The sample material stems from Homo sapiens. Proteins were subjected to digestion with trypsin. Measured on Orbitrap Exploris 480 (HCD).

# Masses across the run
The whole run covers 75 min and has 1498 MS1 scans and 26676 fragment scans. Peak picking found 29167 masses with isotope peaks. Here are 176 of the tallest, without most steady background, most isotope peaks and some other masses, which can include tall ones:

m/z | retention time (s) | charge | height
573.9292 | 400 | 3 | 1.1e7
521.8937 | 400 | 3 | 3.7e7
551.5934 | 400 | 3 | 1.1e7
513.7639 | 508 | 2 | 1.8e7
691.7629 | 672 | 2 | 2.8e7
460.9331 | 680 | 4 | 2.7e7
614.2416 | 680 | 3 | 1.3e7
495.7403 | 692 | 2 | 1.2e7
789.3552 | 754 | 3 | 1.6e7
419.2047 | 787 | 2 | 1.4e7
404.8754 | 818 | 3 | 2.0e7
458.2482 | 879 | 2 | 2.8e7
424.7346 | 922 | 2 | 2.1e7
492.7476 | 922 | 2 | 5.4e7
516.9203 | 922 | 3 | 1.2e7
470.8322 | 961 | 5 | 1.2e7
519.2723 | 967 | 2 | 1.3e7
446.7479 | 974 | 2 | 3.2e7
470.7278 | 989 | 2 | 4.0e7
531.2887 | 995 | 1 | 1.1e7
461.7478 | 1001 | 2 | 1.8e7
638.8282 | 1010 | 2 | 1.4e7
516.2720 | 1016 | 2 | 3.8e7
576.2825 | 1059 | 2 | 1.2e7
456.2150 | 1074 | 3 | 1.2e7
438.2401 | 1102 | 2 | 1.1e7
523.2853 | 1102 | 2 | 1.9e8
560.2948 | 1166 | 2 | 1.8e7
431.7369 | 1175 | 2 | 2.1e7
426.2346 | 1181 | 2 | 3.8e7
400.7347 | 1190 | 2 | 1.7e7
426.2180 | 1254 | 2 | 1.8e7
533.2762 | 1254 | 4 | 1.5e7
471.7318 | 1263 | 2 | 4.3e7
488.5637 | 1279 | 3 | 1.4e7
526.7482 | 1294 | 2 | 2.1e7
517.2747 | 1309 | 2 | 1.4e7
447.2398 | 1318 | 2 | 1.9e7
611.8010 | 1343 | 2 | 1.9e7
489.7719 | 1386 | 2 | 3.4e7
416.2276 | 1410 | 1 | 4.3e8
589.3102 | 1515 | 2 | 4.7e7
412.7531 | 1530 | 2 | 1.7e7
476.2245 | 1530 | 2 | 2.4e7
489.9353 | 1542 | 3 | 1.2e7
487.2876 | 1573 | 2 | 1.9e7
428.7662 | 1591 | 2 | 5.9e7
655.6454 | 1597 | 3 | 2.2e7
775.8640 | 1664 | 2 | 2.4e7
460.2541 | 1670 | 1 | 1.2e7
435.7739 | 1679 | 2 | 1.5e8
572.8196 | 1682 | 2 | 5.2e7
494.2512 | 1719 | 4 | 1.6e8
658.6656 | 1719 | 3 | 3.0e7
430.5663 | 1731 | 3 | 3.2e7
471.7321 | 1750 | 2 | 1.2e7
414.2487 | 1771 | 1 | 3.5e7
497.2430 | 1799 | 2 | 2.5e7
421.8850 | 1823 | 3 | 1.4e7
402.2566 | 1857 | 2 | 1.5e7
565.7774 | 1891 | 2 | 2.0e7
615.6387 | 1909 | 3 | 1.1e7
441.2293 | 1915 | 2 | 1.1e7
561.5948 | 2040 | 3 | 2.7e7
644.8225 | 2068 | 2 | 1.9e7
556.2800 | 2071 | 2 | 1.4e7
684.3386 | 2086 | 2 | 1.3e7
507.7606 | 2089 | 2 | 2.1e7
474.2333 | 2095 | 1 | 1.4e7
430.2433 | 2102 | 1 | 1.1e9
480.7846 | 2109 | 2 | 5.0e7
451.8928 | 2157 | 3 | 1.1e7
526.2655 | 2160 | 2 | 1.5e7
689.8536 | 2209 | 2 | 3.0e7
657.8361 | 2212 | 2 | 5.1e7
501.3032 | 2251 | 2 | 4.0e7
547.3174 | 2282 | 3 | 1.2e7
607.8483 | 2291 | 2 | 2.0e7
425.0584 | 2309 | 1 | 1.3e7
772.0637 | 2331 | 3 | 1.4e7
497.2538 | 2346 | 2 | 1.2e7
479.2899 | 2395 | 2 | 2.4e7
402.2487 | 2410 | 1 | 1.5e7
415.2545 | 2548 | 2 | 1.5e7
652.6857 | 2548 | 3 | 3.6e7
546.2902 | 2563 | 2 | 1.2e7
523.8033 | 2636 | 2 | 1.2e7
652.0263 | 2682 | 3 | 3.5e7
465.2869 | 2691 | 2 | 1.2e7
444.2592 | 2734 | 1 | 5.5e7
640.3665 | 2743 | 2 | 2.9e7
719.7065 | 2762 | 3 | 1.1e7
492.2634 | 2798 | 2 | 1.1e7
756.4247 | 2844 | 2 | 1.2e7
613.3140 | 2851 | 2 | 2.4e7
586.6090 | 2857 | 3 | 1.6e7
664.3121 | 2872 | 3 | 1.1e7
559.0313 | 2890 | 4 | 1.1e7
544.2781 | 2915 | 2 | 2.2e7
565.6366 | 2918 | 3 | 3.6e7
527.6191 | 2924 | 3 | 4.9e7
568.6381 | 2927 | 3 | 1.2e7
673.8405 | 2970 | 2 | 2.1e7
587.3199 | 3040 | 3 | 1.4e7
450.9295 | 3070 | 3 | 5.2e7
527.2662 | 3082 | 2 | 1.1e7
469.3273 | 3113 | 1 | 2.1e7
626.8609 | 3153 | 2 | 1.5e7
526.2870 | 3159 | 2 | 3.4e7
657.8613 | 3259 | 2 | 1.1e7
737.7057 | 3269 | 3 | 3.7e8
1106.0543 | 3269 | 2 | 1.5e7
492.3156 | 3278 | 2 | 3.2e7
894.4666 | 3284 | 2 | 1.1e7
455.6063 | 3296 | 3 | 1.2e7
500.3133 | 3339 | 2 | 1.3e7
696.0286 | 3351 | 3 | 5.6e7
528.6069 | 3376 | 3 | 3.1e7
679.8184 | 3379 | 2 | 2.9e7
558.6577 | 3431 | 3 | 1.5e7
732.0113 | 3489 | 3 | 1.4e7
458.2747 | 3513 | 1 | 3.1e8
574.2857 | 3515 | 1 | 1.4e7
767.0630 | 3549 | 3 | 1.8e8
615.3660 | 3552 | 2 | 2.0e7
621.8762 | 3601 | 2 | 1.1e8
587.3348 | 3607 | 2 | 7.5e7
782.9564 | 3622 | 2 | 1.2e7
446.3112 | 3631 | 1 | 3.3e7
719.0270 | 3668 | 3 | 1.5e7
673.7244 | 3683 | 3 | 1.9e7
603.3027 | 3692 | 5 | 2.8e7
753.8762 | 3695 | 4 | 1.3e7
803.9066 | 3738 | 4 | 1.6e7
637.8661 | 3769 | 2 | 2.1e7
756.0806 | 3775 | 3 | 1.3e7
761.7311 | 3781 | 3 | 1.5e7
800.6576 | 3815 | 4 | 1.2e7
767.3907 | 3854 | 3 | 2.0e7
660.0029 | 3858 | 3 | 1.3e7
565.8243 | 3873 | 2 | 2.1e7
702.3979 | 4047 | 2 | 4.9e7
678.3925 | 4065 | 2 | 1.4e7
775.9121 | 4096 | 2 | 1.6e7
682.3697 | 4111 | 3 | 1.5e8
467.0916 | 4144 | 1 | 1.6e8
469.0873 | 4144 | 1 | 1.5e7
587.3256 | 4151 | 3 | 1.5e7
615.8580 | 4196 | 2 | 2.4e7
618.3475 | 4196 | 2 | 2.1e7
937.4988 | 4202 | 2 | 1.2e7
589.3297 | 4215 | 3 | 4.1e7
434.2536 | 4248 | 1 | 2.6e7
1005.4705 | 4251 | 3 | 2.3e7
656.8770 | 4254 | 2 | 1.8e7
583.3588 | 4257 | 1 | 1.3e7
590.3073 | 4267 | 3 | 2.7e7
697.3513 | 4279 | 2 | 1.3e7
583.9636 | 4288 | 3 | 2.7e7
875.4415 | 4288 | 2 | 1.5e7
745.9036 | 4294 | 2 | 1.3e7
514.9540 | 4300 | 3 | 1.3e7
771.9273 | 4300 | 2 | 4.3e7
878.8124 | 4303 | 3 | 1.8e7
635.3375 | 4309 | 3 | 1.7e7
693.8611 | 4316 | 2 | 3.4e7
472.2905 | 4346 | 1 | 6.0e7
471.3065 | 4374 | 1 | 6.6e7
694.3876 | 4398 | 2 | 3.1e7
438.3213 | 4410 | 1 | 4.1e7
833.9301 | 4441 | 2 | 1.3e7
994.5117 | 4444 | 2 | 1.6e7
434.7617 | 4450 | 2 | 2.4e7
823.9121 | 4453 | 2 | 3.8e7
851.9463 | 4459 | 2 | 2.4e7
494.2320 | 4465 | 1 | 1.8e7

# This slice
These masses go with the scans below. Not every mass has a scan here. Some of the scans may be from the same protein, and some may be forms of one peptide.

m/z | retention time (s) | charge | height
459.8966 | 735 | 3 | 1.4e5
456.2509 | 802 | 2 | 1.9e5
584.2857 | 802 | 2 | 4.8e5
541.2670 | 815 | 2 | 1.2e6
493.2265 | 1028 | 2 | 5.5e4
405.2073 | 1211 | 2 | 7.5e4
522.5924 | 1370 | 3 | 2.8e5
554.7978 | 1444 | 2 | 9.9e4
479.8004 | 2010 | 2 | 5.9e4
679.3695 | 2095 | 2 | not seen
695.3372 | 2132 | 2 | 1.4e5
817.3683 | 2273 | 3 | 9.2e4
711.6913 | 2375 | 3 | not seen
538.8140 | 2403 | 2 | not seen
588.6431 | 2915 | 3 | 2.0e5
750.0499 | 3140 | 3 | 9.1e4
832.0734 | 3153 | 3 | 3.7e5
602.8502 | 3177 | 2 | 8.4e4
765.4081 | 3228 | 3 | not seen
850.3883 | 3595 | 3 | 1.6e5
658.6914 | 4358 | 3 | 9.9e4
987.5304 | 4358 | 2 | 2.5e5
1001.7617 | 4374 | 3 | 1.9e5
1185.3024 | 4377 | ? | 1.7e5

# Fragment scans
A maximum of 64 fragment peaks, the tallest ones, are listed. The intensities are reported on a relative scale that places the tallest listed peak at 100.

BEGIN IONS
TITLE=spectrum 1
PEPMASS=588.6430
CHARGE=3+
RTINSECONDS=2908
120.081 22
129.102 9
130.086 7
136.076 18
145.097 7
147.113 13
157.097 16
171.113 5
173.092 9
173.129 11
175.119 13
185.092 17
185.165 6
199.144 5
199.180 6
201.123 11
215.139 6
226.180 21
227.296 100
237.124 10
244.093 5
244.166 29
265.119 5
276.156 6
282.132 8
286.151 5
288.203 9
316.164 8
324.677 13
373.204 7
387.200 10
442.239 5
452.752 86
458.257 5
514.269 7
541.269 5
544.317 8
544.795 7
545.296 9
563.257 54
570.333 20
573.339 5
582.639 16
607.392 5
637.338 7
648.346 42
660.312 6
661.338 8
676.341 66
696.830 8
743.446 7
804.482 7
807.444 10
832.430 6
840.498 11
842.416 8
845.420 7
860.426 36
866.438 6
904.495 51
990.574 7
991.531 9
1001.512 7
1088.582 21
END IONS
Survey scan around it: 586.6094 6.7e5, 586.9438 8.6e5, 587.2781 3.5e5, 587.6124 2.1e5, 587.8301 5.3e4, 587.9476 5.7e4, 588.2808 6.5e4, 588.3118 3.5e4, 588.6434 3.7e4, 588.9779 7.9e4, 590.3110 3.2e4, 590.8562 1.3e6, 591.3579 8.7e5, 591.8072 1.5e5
Marked peaks: nothing assigned
Suggested sequence: none found

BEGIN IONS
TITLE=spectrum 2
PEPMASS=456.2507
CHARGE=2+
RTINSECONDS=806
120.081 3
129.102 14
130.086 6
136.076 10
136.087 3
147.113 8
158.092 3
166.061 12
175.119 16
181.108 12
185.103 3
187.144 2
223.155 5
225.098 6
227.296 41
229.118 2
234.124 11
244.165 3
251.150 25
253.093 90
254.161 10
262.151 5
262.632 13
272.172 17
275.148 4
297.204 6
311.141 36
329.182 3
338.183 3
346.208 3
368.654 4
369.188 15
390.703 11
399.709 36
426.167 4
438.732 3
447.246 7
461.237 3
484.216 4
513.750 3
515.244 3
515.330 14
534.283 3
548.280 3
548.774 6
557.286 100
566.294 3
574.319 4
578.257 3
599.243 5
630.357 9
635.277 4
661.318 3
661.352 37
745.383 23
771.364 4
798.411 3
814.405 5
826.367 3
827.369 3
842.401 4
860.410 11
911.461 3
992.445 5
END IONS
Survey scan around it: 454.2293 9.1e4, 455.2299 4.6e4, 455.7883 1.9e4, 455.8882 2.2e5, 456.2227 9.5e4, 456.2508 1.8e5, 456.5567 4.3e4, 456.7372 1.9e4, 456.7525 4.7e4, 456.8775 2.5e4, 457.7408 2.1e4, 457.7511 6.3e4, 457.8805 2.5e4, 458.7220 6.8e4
Marked peaks: 147.11: y_1, 346.21: y_3, 461.24: y_4, 574.32: y_5, 661.35: y_6, 798.41: y_7, 399.71: y_7^2+, 251.15: b_2, 338.18: b_3, 566.29: b_5, 129.10: y_1-H2O, 130.09: y_1-NH3, 329.18: y_3-NH3, 390.70: y_7-H2O^2+, 548.28: b_5-H2O, 223.16: a_2, 447.25: p-H2O^2+
Suggested sequence: LHSLDQAK (0.99)
Protein: Laminin subunit alpha-5 (LAMA5, O15230)

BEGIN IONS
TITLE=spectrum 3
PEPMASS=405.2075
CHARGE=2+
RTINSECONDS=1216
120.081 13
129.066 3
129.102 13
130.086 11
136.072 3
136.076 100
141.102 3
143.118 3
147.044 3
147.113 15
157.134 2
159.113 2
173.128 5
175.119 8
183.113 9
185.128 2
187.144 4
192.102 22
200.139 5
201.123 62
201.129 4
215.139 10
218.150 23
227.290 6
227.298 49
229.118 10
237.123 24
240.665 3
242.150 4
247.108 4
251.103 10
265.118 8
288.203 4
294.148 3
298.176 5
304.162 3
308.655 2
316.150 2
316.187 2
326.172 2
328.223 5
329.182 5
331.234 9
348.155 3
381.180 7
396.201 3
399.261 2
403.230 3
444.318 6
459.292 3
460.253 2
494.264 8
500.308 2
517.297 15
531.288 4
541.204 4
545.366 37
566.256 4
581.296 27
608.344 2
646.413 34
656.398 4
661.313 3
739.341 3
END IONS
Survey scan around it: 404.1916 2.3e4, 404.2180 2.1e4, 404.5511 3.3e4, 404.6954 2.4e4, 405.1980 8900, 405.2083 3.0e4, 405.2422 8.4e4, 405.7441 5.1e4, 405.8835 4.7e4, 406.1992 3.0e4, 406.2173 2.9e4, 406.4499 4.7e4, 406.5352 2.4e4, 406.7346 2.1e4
Marked peaks: 147.11: y_1, 294.15: y_2, 381.18: y_3, 494.26: y_4, 581.30: y_5, 229.12: b_2, 316.15: b_3, 129.10: y_1-H2O, 130.09: y_1-NH3, 517.30: y_5-CH4SO, 201.12: a_2, 396.20: p-H2O^2+
Suggested sequence: DLSLSM[+15.9949]K (0.99)
Protein: Integrin beta-5 (ITGB5, P18084) (or a close relative)
Likely also present: YTTLIAK/2 at m/z 405.24, with 218.15: y_2, 265.12: b_2, 331.23: y_3, 444.32: y_4, 545.37: y_5, 646.41: y_6

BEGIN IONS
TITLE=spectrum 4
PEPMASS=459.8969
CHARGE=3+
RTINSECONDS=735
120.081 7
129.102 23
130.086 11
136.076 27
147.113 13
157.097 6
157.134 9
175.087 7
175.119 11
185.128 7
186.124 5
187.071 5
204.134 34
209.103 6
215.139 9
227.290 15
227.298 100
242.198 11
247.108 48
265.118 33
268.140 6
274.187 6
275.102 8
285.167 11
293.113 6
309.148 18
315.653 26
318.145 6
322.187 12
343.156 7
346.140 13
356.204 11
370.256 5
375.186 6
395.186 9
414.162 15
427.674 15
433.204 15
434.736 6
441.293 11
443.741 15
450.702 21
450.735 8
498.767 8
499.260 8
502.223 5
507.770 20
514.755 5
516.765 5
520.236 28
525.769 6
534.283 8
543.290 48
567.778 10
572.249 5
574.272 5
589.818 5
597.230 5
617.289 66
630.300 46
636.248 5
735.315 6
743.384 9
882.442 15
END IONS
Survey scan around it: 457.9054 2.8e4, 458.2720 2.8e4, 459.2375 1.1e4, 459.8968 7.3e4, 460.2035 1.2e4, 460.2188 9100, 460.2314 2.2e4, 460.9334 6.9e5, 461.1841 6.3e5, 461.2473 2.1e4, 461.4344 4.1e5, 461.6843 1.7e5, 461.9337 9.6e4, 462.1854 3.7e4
Marked peaks: 147.11: y_1, 204.13: y_2, 433.20: y_5, 520.24: y_6, 617.29: y_7, 309.15: y_7^2+, 443.74: y_9^2+, 507.77: y_10^2+, 543.29: y_11^2+, 293.11: b_2, 129.10: y_1-H2O, 130.09: y_1-NH3, 186.12: y_2-H2O, 502.22: y_6-H2O, 434.74: y_9-H2O^2+, 498.77: y_10-H2O^2+, 499.26: y_10-NH3^2+, 534.28: y_11-H2O^2+, 275.10: b_2-H2O, 346.14: b_3-H2O, 630.30: b_5-H2O, 315.65: b_5-H2O^2+, 743.38: b_6-H2O, 265.12: a_2, 285.17: internal-QR, 356.20: internal-AQR, 414.16: internal-PSGGD, 136.08: Imm-Y
Suggested sequence: EYAQRIPSGGDGK (0.99)
Protein: Integrin alpha-1 (ITGA1, P56199)

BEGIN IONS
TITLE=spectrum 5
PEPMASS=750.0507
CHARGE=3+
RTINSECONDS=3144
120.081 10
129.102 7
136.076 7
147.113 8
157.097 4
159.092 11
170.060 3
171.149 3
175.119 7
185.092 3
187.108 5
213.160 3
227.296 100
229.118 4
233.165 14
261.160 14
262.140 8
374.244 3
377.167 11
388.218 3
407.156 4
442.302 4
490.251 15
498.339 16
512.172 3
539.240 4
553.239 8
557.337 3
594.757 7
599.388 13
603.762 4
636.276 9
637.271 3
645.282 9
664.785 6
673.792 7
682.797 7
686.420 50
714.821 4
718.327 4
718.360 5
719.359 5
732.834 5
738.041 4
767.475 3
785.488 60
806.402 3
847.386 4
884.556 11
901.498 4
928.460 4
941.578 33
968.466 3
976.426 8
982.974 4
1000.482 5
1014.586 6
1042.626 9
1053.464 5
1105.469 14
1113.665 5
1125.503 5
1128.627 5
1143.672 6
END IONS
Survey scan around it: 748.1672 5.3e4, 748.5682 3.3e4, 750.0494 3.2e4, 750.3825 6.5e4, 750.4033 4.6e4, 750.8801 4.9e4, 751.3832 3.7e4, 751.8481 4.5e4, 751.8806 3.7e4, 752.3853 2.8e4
Marked peaks: 175.12: y_1, 498.34: y_4, 599.39: y_5, 686.42: y_6, 785.49: y_7, 884.56: y_8, 941.58: y_9, 1042.63: y_10, 1143.67: y_11, 490.25: b_3, 847.39: b_6, 976.43: b_7, 1105.47: b_8, 553.24: b_8^2+, 603.76: b_9^2+, 682.80: b_11^2+, 767.48: y_7-H2O, 594.76: b_9-H2O^2+, 645.28: b_10-H2O^2+, 673.79: b_11-H2O^2+, 129.10: internal-GV-CO, 157.10: internal-GV, 187.11: internal-VS, 120.08: Imm-F, 159.09: Imm-W
Suggested sequence: WFRNDQEETTGVVSTPLIR (0.99)
Protein: HLA class II histocompatibility antigen, DQ beta 1 chain (HLA-DQB1, P01920)

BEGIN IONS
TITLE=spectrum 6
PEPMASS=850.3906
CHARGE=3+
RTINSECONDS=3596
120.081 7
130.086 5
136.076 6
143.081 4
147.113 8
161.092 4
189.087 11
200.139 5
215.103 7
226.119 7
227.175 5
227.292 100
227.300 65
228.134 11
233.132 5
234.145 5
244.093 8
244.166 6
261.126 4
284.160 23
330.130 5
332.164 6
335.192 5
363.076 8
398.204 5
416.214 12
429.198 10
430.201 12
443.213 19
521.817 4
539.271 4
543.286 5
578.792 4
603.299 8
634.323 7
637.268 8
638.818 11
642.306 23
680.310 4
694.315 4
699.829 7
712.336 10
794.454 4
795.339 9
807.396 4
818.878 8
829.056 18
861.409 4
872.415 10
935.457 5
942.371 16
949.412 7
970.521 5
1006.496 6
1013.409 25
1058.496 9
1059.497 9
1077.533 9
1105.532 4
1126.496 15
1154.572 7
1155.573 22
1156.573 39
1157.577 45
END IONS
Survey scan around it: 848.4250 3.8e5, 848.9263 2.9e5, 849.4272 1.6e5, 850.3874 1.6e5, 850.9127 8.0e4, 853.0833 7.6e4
Marked peaks: 147.11: y_1, 234.15: y_2, 335.19: y_3, 680.31: y_6, 795.34: y_7, 942.37: y_8, 1013.41: y_9, 1126.50: y_10, 637.27: y_11^2+, 244.09: b_2, 694.32: b_6, 807.40: b_7, 935.46: b_8, 1006.50: b_9, 1077.53: b_10, 539.27: b_10^2+, 603.30: b_11^2+, 638.82: b_12^2+, 712.34: b_13^2+, 130.09: y_1-NH3, 949.41: y_9-CH4SO, 829.06: p-CH4SO^3+, 332.16: internal-AM[+15.9949]L
Suggested sequence: DQLEAHIQAAQAM[+15.9949]LAM[+15.9949]DTDETSK (0.99)
Protein: Laminin subunit alpha-5 (LAMA5, O15230)

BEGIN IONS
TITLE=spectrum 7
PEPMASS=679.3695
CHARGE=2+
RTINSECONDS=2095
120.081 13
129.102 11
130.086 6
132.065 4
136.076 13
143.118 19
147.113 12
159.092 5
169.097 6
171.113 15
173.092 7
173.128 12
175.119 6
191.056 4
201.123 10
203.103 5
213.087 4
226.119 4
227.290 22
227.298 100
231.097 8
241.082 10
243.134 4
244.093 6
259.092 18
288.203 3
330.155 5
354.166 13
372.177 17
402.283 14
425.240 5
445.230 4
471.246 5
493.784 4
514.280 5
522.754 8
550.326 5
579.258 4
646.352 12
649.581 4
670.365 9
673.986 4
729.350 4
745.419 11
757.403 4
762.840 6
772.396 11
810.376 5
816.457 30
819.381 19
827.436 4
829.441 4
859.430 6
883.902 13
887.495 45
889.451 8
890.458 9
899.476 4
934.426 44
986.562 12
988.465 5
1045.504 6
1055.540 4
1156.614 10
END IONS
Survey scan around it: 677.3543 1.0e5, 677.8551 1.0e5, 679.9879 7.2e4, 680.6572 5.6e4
Marked peaks: 147.11: y_1, 402.28: y_3, 646.35: y_5, 745.42: y_6, 816.46: y_7, 887.50: y_8, 986.56: y_9, 493.78: y_9^2+, 550.33: y_10^2+, 259.09: b_2, 372.18: b_3, 471.25: b_4, 129.10: y_1-H2O, 130.09: y_1-NH3, 241.08: b_2-H2O, 354.17: b_3-H2O, 231.10: a_2, 670.37: p-H2O^2+
Suggested sequence: EELVAAVEDVRK (0.99)
Protein: Catenin alpha-1 (CTNNA1, P35221) (or a close relative)

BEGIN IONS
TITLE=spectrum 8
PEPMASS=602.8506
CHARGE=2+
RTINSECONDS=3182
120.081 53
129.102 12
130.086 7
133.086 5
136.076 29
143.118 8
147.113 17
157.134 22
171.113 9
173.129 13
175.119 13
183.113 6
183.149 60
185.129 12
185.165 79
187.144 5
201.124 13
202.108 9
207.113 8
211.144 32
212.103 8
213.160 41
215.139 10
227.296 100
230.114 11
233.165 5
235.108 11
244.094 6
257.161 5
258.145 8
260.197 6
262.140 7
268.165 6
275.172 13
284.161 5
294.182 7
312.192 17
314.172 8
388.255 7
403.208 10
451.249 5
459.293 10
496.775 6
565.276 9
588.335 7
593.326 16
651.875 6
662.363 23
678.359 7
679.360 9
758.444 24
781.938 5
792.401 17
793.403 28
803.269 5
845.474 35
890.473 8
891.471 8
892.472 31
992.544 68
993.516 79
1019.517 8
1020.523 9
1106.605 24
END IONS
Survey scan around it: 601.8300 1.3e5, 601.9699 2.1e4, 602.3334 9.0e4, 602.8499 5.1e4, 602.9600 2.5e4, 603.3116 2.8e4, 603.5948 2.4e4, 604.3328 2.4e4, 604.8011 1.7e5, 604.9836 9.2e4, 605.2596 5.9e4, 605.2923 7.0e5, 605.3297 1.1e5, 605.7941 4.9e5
Marked peaks: 147.11: y_1, 275.17: y_2, 388.26: y_3, 459.29: y_4, 588.34: y_5, 758.44: y_7, 845.47: y_8, 992.54: y_9, 496.78: y_9^2+, 213.16: b_2, 129.10: y_1-H2O, 130.09: y_1-NH3, 257.16: y_2-H2O, 258.15: y_2-NH3, 185.17: a_2, 314.17: internal-IEA, 120.08: Imm-F
Suggested sequence: LVFSGIEAIQK (0.99)
Protein: Integrin alpha-1 (ITGA1, P56199)

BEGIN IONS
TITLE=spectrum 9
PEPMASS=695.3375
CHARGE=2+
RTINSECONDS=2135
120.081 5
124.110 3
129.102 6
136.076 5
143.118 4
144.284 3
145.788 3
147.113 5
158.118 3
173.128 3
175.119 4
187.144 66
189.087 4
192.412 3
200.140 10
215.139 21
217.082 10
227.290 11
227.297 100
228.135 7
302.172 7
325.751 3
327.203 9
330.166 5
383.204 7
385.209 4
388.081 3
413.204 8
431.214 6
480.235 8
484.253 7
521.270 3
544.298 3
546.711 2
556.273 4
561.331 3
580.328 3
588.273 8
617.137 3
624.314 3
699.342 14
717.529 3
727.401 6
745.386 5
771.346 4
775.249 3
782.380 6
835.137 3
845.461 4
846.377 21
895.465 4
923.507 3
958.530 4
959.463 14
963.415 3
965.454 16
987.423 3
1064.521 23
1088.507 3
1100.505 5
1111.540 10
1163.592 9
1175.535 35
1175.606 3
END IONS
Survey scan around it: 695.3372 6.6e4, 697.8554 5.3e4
Marked peaks: 383.20: y_4, 484.25: y_5, 699.34: y_7, 846.38: y_8, 959.46: y_9, 480.24: y_9^2+, 1088.51: y_10, 1175.54: y_11, 588.27: y_11^2+, 215.14: b_2, 302.17: b_3, 431.21: b_4, 544.30: b_5, 782.38: y_8-CH4SO, 895.47: y_9-CH4SO, 1111.54: y_11-CH4SO, 556.27: y_11-CH4SO^2+, 413.20: b_4-H2O, 187.14: a_2, 330.17: internal-LSE
Suggested sequence: TLSELM[+15.9949]SQTGHLG (0.99)
Protein: Laminin subunit alpha-5 (LAMA5, O15230)

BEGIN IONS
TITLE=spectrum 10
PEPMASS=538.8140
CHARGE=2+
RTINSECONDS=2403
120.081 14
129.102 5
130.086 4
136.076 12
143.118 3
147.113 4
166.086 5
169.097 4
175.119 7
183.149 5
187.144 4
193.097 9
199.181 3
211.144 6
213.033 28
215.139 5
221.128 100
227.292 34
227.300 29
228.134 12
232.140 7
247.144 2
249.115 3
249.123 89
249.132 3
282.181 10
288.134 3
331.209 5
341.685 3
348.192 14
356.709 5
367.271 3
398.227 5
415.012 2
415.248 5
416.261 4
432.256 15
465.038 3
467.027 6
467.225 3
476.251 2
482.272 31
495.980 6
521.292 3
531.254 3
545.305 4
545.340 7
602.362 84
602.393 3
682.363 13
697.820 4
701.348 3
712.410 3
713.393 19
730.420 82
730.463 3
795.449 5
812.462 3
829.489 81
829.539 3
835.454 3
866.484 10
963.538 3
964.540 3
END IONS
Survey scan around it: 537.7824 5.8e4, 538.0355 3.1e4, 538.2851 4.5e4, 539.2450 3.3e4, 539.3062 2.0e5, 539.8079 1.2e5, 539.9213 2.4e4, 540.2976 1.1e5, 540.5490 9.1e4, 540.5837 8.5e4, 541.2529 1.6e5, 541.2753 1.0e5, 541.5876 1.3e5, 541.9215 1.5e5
Marked peaks: 175.12: y_1, 416.26: y_3, 545.31: y_4, 682.36: y_5, 341.69: y_5^2+, 795.45: y_6, 398.23: y_6^2+, 866.48: y_7, 963.54: y_8, 482.27: y_8^2+, 211.14: b_2, 282.18: b_3, 183.15: a_2, 964.54: y_8 isotope
Suggested sequence: LPAIHEQLR (0.90)
Protein: Laminin subunit alpha-5 (LAMA5, O15230)

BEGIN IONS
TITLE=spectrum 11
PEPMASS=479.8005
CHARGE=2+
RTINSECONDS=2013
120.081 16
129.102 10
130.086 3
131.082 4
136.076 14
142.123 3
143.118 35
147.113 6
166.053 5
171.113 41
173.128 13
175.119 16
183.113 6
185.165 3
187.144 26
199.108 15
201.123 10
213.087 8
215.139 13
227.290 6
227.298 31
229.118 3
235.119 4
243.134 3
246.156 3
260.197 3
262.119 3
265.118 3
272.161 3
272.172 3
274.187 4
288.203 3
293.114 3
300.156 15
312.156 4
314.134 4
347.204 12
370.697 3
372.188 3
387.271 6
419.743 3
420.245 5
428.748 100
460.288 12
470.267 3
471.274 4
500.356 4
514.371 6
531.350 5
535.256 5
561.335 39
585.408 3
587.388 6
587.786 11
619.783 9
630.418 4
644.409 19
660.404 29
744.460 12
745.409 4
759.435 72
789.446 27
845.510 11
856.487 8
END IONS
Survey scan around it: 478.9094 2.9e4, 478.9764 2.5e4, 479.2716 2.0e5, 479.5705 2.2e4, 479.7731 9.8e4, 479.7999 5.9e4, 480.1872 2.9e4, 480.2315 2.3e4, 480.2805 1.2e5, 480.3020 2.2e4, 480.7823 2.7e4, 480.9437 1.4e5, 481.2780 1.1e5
Marked peaks: 147.11: y_1, 260.20: y_2, 531.35: y_5, 630.42: y_6, 744.46: y_7, 845.51: y_8, 215.14: b_2, 129.10: y_1-H2O, 130.09: y_1-NH3, 312.16: b_3-NH3, 187.14: a_2
Suggested sequence: ITNVSAIIK (0.90)
Protein: Phosphatidylinositol 4-kinase alpha (PI4KA, P42356)

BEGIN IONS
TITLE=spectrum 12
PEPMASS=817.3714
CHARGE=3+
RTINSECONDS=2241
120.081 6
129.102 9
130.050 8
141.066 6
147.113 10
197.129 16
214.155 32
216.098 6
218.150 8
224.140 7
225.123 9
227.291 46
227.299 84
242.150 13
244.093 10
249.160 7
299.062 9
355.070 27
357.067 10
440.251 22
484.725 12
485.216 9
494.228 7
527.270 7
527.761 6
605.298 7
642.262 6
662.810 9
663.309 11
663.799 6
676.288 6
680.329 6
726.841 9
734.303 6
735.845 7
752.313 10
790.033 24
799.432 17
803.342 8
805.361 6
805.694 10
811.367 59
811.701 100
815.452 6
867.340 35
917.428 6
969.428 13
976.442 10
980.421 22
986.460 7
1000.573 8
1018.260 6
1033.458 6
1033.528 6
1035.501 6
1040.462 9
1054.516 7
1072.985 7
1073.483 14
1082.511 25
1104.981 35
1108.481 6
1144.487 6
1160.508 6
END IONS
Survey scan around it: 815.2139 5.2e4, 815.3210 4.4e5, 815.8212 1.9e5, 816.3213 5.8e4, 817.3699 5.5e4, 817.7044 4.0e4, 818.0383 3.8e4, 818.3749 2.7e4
Marked peaks: 147.11: y_1, 218.15: y_2, 494.23: y_4, 752.31: y_6, 867.34: y_7, 980.42: y_8, 1108.48: y_9, 676.29: y_11^2+, 1040.46: y_17^2+, 1104.98: y_18^2+, 242.15: b_2, 986.46: b_8, 735.85: b_12^2+, 129.10: y_1-H2O, 734.30: y_6-H2O, 803.34: y_7-CH4SO, 1072.99: y_18-CH4SO^2+, 224.14: b_2-H2O, 225.12: b_2-NH3, 969.43: b_8-NH3, 484.73: b_8-H2O^2+, 485.22: b_8-NH3^2+, 1082.51: b_9-NH3, 605.30: b_10-H2O^2+, 662.81: b_11-H2O^2+, 726.84: b_12-H2O^2+, 214.16: a_2, 811.37: p-H2O^3+, 811.70: p-NH3^3+, 216.10: internal-QD-CO, 244.09: internal-QD, 663.31: b_11-H2O^2+ isotope, 1073.48: y_18-CH4SO^2+ isotope
Suggested sequence: QLEEERNSLQDQLDEEM[+15.9949]EAK (0.99)
Protein: Myosin-11 (MYH11, P35749)

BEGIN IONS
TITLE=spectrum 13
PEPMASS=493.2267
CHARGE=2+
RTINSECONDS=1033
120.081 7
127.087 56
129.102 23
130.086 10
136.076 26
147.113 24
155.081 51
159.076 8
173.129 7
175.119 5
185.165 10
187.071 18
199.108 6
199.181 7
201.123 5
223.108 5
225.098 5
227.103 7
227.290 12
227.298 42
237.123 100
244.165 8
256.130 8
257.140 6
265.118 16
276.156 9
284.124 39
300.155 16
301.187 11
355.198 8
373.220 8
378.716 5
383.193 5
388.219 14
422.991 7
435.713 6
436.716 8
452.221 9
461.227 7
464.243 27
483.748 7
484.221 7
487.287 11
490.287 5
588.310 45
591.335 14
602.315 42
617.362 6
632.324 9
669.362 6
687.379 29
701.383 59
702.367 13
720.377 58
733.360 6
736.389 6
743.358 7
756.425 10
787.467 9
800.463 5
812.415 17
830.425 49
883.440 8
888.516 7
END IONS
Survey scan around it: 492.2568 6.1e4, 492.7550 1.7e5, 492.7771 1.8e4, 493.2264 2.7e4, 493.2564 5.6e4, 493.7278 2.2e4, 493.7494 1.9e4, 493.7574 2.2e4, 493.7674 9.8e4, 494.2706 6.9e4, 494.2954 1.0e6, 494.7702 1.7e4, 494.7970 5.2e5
Marked peaks: 147.11: y_1, 733.36: y_5, 435.71: y_6^2+, 129.10: y_1-H2O, 130.09: y_1-NH3, 669.36: y_5-CH4SO, 225.10: a_2, 461.23: p-CH4SO^2+, 484.22: p-H2O^2+, 136.08: Imm-Y
Suggested sequence: N[+0.9840]HYM[+15.9949]LYK (0.30)
Protein: Integrin beta-5 (ITGB5, P18084), if the peptide is right

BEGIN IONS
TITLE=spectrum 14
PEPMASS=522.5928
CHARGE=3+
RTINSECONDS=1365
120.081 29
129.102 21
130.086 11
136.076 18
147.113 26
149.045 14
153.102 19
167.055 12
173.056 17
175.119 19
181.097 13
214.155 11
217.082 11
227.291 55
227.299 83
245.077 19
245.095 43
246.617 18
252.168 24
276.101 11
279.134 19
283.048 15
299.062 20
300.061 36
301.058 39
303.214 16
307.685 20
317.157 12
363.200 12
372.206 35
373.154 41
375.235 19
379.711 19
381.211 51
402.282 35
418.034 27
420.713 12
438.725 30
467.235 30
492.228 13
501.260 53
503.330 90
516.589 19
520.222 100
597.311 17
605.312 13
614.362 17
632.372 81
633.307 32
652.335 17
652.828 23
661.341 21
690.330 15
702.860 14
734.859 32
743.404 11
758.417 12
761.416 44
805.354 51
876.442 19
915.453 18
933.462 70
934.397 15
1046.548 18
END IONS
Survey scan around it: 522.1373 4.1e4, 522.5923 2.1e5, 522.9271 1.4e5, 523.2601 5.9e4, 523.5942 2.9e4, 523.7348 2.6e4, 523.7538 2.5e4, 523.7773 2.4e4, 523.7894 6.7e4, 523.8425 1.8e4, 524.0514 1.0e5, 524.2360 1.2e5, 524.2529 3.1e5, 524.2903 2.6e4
Marked peaks: 147.11: y_1, 303.21: y_2, 402.28: y_3, 503.33: y_4, 252.17: y_4^2+, 632.37: y_5, 761.42: y_6, 381.21: y_6^2+, 876.44: y_7, 438.73: y_7^2+, 933.46: y_8, 467.24: y_8^2+, 1046.55: y_9, 597.31: y_10^2+, 661.34: y_11^2+, 734.86: y_12^2+, 245.10: b_2, 373.15: b_3, 520.22: b_4, 633.31: b_5, 690.33: b_6, 805.35: b_7, 934.40: b_8, 129.10: y_1-H2O, 130.09: y_1-NH3, 614.36: y_5-H2O, 307.69: y_5-H2O^2+, 743.40: y_6-H2O, 372.21: y_6-H2O^2+, 915.45: y_8-H2O, 652.34: y_11-H2O^2+, 652.83: y_11-NH3^2+, 702.86: y_12-CH4SO^2+, 181.10: b_2-CH4SO, 492.23: a_4, 605.31: a_5, 501.26: p-CH4SO^3+, 516.59: p-H2O^3+, 173.06: internal-GD, 217.08: internal-DE-CO, 245.08: internal-DE, 276.10: internal-M[+15.9949]Q, 120.08: Imm-F
Suggested sequence: PM[+15.9949]QFLGDEETVRK (0.95)
Protein: Phosphoglycerate mutase 1 (PGAM1, P18669) (or a close relative)

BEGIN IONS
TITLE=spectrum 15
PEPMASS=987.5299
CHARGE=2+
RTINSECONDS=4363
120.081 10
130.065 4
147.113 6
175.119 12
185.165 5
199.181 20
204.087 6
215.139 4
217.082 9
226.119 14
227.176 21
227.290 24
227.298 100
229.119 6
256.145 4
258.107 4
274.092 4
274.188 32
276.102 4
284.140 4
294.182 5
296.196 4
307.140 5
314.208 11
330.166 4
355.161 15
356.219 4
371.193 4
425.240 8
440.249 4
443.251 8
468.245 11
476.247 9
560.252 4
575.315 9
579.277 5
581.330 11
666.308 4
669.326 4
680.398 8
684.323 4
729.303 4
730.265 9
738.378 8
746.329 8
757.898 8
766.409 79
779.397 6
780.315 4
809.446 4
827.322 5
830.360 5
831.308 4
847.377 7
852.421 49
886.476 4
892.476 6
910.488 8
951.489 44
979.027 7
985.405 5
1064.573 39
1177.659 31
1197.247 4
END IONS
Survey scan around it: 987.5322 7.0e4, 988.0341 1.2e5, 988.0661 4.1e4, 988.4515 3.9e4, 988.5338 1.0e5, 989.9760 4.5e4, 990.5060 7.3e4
Marked peaks: 175.12: y_1, 274.19: y_2, 476.25: y_4, 575.32: y_5, 738.38: y_6, 852.42: y_7, 951.49: y_8, 1064.57: y_9, 1177.66: y_10, 766.41: y_13^2+, 227.18: b_2, 314.21: b_3, 443.25: b_4, 910.49: b_8, 757.90: y_13-NH3^2+, 296.20: b_3-H2O, 425.24: b_4-H2O, 779.40: b_7-H2O, 892.48: b_8-H2O, 199.18: a_2, 217.08: internal-SE, 226.12: internal-PQ, 258.11: internal-QE, 330.17: internal-LSE, 355.16: internal-EPQ, 356.22: internal-ELL, 371.19: internal-QEL, 468.25: internal-PQEL, 581.33: internal-PQELL, 680.40: internal-PQELLV
Suggested sequence: LLSEPQELLVNYVSDVR (0.99)
Protein: Cell surface glycoprotein MUC18 (MCAM, P43121)

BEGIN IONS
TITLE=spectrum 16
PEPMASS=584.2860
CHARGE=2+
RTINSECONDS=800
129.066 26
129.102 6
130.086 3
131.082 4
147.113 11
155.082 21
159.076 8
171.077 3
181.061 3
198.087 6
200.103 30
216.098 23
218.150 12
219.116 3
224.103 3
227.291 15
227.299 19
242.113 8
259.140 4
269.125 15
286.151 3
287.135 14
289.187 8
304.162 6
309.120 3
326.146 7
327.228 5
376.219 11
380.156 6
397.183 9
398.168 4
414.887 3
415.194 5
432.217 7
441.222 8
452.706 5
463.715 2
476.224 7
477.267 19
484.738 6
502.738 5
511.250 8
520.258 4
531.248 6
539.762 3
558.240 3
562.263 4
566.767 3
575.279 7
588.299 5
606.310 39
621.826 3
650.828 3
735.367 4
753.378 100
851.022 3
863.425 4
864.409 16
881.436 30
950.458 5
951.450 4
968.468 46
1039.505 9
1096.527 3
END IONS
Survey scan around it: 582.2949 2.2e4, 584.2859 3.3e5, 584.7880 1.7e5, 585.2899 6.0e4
Marked peaks: 147.11: y_1, 218.15: y_2, 289.19: y_3, 376.22: y_4, 477.27: y_5, 606.31: y_6, 753.38: y_7, 881.44: y_8, 441.22: y_8^2+, 968.47: y_9, 484.74: y_9^2+, 1039.51: y_10, 520.26: y_10^2+, 1096.53: y_11, 129.07: b_2, 200.10: b_3, 287.14: b_4, 415.19: b_5, 562.26: b_6, 129.10: y_1-H2O, 130.09: y_1-NH3, 588.30: y_6-H2O, 735.37: y_7-H2O, 863.43: y_8-H2O, 864.41: y_8-NH3, 432.22: y_8-H2O^2+, 950.46: y_9-H2O, 951.45: y_9-NH3, 476.22: y_9-NH3^2+, 511.25: y_10-H2O^2+, 539.76: y_11-H2O^2+, 269.13: b_4-H2O, 397.18: b_5-H2O, 398.17: b_5-NH3, 259.14: a_4, 575.28: p-H2O^2+, 131.08: internal-AS-CO, 159.08: internal-AS, 198.09: internal-SQ-H2O, 216.10: internal-SQ
Suggested sequence: AGASQFETSAAK (0.99)
Protein: Vesicle-associated membrane protein 3 (VAMP3, Q15836) (or a close relative)

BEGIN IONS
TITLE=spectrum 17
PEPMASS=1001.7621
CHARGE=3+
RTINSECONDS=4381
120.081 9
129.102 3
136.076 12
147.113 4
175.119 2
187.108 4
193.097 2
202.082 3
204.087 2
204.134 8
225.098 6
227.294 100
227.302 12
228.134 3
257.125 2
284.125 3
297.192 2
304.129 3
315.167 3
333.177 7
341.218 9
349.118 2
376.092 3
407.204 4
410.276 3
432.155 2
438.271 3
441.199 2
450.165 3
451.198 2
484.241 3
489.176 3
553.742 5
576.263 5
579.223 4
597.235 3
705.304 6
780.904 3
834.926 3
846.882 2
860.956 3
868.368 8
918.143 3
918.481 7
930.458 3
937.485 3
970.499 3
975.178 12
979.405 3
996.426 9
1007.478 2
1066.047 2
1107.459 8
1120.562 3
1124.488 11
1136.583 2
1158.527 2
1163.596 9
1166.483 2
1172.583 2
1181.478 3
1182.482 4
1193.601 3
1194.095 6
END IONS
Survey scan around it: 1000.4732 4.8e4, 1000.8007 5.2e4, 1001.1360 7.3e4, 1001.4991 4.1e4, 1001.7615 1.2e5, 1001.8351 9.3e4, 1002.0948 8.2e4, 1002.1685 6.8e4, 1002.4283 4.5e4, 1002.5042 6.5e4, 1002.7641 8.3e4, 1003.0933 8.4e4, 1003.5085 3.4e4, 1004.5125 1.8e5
Marked peaks: 147.11: y_1, 204.13: y_2, 333.18: y_3, 576.26: y_5, 705.30: y_6, 868.37: y_7, 996.43: y_8, 1124.49: y_9, 202.08: b_2, 349.12: b_3, 450.17: b_4, 597.24: b_5, 1181.48: b_11, 129.10: y_1-H2O, 187.11: y_2-NH3, 315.17: y_3-H2O, 979.41: y_8-NH3, 1107.46: y_9-NH3, 553.74: y_9-H2O^2+, 432.16: b_4-H2O, 579.22: b_5-H2O, 441.20: internal-PVED, 120.08: Imm-F, 136.08: Imm-Y, 1182.48: b_11 isotope
Suggested sequence: NSM[+15.9949]TFSGPVEDMFGYTVQQYENEEGK (0.99)
Protein: Integrin alpha-1 (ITGA1, P56199)

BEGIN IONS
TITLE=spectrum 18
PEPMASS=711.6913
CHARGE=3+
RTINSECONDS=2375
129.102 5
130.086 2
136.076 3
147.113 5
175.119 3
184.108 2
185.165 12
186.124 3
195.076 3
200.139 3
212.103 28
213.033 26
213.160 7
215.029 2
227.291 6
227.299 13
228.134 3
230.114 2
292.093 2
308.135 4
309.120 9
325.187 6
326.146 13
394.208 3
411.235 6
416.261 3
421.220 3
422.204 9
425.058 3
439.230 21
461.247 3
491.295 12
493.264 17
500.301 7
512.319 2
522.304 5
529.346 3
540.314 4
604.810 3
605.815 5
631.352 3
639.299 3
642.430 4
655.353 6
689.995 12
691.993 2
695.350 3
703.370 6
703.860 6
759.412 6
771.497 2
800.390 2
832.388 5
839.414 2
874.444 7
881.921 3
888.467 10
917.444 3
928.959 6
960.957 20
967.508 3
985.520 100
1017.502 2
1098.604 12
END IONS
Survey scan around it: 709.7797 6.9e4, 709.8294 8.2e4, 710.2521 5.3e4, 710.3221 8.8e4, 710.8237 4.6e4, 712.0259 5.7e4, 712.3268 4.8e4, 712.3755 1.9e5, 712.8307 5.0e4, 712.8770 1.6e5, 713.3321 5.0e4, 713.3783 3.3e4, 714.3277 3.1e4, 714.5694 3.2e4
Marked peaks: 175.12: y_1, 461.25: y_4, 631.35: y_6, 759.41: y_8, 832.39: y_15^2+, 881.92: y_16^2+, 917.44: y_17^2+, 960.96: y_18^2+, 213.16: b_2, 1017.50: b_9, 800.39: y_15-CH4SO^2+, 928.96: y_18-CH4SO^2+, 185.17: a_2
Suggested sequence: VLSAVEDRM[+15.9949]DELGAGIAQSR (0.90)
Protein: E3 ubiquitin-protein ligase TRIM47 (TRIM47, Q96LD4)
Likely also present: NPNLPPETVDSLK/2 at m/z 712.38, with 147.11: y_1, 212.10: b_2, 326.15: b_3, 439.23: b_4, 888.47: y_8, 985.52: y_9, 1098.60: y_10

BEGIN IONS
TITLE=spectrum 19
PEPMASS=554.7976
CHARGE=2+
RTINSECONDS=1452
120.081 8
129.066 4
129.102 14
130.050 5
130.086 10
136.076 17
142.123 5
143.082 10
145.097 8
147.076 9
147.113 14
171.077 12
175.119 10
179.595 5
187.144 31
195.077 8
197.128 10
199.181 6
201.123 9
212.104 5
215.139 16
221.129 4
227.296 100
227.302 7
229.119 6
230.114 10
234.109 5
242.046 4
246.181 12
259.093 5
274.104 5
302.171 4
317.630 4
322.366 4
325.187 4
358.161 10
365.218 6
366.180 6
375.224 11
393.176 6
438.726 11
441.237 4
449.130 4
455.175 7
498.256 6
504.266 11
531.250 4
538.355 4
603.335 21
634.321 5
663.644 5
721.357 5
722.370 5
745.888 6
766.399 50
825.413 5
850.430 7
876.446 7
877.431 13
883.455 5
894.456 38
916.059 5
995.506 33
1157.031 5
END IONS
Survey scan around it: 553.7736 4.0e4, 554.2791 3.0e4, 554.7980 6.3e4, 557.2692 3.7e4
Marked peaks: 147.11: y_1, 246.18: y_2, 375.22: y_3, 504.27: y_4, 603.34: y_5, 302.17: y_5^2+, 766.40: y_6, 894.46: y_7, 995.51: y_8, 498.26: y_8^2+, 215.14: b_2, 129.10: y_1-H2O, 130.09: y_1-NH3, 876.45: y_7-H2O, 877.43: y_7-NH3, 438.73: y_7-H2O^2+, 197.13: b_2-H2O, 325.19: b_3-H2O, 187.14: a_2, 201.12: internal-VE-CO, 212.10: internal-TQ-H2O, 229.12: internal-VE, 230.11: internal-TQ, 259.09: internal-EE, 358.16: internal-VEE, 393.18: internal-TQY, 136.08: Imm-Y
Suggested sequence: ITQYVEEVK (0.99)
Protein: Syntaxin-2 (STX2, P32856)

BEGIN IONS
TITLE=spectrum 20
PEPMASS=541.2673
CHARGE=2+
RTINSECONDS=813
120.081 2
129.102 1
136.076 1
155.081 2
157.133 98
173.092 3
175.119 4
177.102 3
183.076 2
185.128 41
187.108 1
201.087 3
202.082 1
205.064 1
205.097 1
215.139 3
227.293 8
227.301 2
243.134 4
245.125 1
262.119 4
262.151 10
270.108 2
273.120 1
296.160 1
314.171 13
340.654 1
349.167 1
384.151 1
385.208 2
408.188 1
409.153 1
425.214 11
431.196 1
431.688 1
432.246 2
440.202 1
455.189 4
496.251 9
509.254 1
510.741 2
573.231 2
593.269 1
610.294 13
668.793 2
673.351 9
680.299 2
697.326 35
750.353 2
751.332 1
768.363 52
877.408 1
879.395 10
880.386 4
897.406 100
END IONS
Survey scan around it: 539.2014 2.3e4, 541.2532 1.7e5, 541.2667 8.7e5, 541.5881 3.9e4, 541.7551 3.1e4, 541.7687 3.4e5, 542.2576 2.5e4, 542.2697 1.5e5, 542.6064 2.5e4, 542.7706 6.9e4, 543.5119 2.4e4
Marked peaks: 175.12: y_1, 262.15: y_2, 425.21: y_3, 496.25: y_4, 610.29: y_5, 697.33: y_6, 349.17: y_6^2+, 768.36: y_7, 897.41: y_8, 185.13: b_2, 314.17: b_3, 385.21: b_4, 245.13: y_2-NH3, 408.19: y_3-NH3, 593.27: y_5-NH3, 680.30: y_6-NH3, 340.65: y_6-NH3^2+, 750.35: y_7-H2O, 751.33: y_7-NH3, 879.40: y_8-H2O, 880.39: y_8-NH3, 440.20: y_8-H2O^2+, 296.16: b_3-H2O, 157.13: a_2, 173.09: internal-EA-CO, 183.08: internal-EA-H2O, 201.09: internal-EA, 202.08: internal-SN, 215.14: internal-IE-CO, 243.13: internal-IE, 273.12: internal-ASN, 136.08: Imm-Y
Suggested sequence: AIEASNAYSR (0.99)
Protein: Laminin subunit alpha-5 (LAMA5, O15230)

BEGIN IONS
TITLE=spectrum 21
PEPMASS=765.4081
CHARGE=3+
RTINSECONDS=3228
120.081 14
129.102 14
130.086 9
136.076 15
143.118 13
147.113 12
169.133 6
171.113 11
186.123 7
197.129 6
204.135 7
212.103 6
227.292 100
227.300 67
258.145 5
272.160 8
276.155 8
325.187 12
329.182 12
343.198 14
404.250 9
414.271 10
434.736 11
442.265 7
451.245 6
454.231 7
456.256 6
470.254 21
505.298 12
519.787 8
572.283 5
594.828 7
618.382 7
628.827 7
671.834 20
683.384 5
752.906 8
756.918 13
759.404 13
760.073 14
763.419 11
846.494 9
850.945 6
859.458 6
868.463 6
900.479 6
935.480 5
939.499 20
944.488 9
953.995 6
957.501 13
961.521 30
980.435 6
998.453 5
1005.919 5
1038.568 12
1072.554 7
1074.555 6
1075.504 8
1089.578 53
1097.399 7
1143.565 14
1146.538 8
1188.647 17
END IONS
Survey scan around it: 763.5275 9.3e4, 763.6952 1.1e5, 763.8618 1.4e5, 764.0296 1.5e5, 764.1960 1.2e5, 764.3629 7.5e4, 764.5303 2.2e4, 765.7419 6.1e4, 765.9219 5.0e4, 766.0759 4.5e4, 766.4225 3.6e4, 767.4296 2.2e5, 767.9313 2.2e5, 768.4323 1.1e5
Marked peaks: 147.11: y_1, 276.16: y_2, 763.42: y_7, 900.48: y_8, 957.50: y_9, 1143.57: y_11, 572.28: y_11^2+, 628.83: y_12^2+, 683.38: b_6, 868.46: b_8, 434.74: b_8^2+, 939.50: b_9, 470.25: b_9^2+, 1038.57: b_10, 519.79: b_10^2+, 859.46: b_17^2+, 1074.56: b_21^2+, 129.10: y_1-H2O, 130.09: y_1-NH3, 258.15: y_2-H2O, 850.95: b_17-NH3^2+, 944.49: b_19-H2O^2+, 759.40: p-H2O^3+
Suggested sequence: LRGQDLGQAVLDAGHSVSTLEK (0.99)
Protein: Laminin subunit alpha-5 (LAMA5, O15230)

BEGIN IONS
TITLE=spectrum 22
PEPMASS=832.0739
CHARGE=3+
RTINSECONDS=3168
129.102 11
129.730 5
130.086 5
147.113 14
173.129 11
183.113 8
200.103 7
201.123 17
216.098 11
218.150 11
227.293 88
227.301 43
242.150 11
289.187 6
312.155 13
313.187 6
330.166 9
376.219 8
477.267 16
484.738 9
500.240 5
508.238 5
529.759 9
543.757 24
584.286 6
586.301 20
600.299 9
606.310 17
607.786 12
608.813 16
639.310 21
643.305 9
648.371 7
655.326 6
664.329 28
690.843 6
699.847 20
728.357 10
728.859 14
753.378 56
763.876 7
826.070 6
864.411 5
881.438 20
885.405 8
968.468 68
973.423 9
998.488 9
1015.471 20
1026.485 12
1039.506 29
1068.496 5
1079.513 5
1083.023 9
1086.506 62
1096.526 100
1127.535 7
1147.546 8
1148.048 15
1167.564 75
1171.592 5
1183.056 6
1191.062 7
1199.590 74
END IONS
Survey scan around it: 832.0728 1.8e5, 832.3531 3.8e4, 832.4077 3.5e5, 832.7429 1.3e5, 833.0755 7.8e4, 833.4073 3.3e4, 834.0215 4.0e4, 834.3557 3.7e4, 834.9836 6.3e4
Against scan 16, the neutral mass is about 1326.64 Da heavier. The peaks in common include scan 16's y_5, y_6, y_7, y_8, y_9, y_9^2+, y_10 and y_11.
Marked peaks: 147.11: y_1, 218.15: y_2, 289.19: y_3, 376.22: y_4, 477.27: y_5, 606.31: y_6, 753.38: y_7, 881.44: y_8, 968.47: y_9, 484.74: y_9^2+, 1039.51: y_10, 1096.53: y_11, 1167.56: y_12, 584.29: y_12^2+, 1026.49: y_20^2+, 1083.02: y_21^2+, 1147.55: y_22^2+, 1191.06: y_23^2+, 201.12: b_2, 330.17: b_3, 1015.47: b_9, 508.24: b_9^2+, 1086.51: b_10, 543.76: b_10^2+, 1199.59: b_11, 600.30: b_11^2+, 664.33: b_12^2+, 699.85: b_13^2+, 728.36: b_14^2+, 763.88: b_15^2+, 129.10: y_1-H2O, 130.09: y_1-NH3, 864.41: y_8-NH3, 639.31: y_13-H2O^2+, 183.11: b_2-H2O, 312.16: b_3-H2O, 1068.50: b_10-H2O, 655.33: b_12-H2O^2+, 690.84: b_13-H2O^2+, 173.13: a_2, 1171.59: a_11, 826.07: p-H2O^3+, 200.10: internal-QA, 216.10: internal-SQ, 242.15: internal-LQ, 313.19: internal-ALQ, 728.86: b_14^2+ isotope, 1148.05: y_22^2+ isotope
Suggested sequence: LSELDDRADALQAGASQFETSAAK (0.99)
Protein: Vesicle-associated membrane protein 3 (VAMP3, Q15836) (or a close relative)

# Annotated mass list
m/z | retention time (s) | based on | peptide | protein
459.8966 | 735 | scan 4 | EYAQRIPSGGDGK | ITGA1
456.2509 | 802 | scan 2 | LHSLDQAK | LAMA5
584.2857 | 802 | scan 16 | AGASQFETSAAK | VAMP3 (or a close relative)
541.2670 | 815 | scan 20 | AIEASNAYSR | LAMA5
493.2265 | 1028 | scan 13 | N[+0.9840]HYM[+15.9949]LYK (only a guess) | ITGB5, if the peptide is right
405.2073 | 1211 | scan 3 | DLSLSM[+15.9949]K | ITGB5 (or a close relative)
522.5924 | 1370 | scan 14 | PM[+15.9949]QFLGDEETVRK | PGAM1 (or a close relative)
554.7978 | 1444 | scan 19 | ITQYVEEVK | STX2
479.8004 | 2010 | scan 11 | ITNVSAIIK | PI4KA
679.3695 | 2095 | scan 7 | EELVAAVEDVRK | CTNNA1 (or a close relative)
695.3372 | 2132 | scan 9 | TLSELM[+15.9949]SQTGHLG | LAMA5
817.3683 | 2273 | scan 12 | QLEEERNSLQDQLDEEM[+15.9949]EAK | MYH11
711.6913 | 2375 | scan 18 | VLSAVEDRM[+15.9949]DELGAGIAQSR | TRIM47
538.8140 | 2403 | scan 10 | LPAIHEQLR | LAMA5
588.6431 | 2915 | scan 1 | unlabelled | -
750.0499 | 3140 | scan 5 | WFRNDQEETTGVVSTPLIR | HLA-DQB1
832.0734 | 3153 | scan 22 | LSELDDRADALQAGASQFETSAAK | VAMP3 (or a close relative)
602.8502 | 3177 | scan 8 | LVFSGIEAIQK | ITGA1
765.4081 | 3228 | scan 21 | LRGQDLGQAVLDAGHSVSTLEK | LAMA5
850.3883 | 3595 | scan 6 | DQLEAHIQAAQAM[+15.9949]LAM[+15.9949]DTDETSK | LAMA5
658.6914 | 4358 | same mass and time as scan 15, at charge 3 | LLSEPQELLVNYVSDVR | MCAM
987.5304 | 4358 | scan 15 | LLSEPQELLVNYVSDVR | MCAM
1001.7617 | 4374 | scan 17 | NSM[+15.9949]TFSGPVEDMFGYTVQQYENEEGK | ITGA1
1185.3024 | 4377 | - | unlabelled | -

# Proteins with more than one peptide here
- Scans 2, 6, 9, 10, 20 and 21: 6 peptides of Laminin subunit alpha-5 (LAMA5, O15230). These scans cover residues 2185-2193, 2288-2300, 2444-2451, 2518-2527, 2605-2627 and 2667-2688 of its 3695 residues.
- Scans 4, 8 and 17: 3 peptides of Integrin alpha-1 (ITGA1, P56199). These scans cover residues 35-60, 616-628 and 865-875 of its 1179 residues.
- Scans 16 and 22: 2 peptides of Vesicle-associated membrane protein 3 (VAMP3, Q15836). These scans cover residues 43-66 of its 100 residues. Each could also come from a close relative.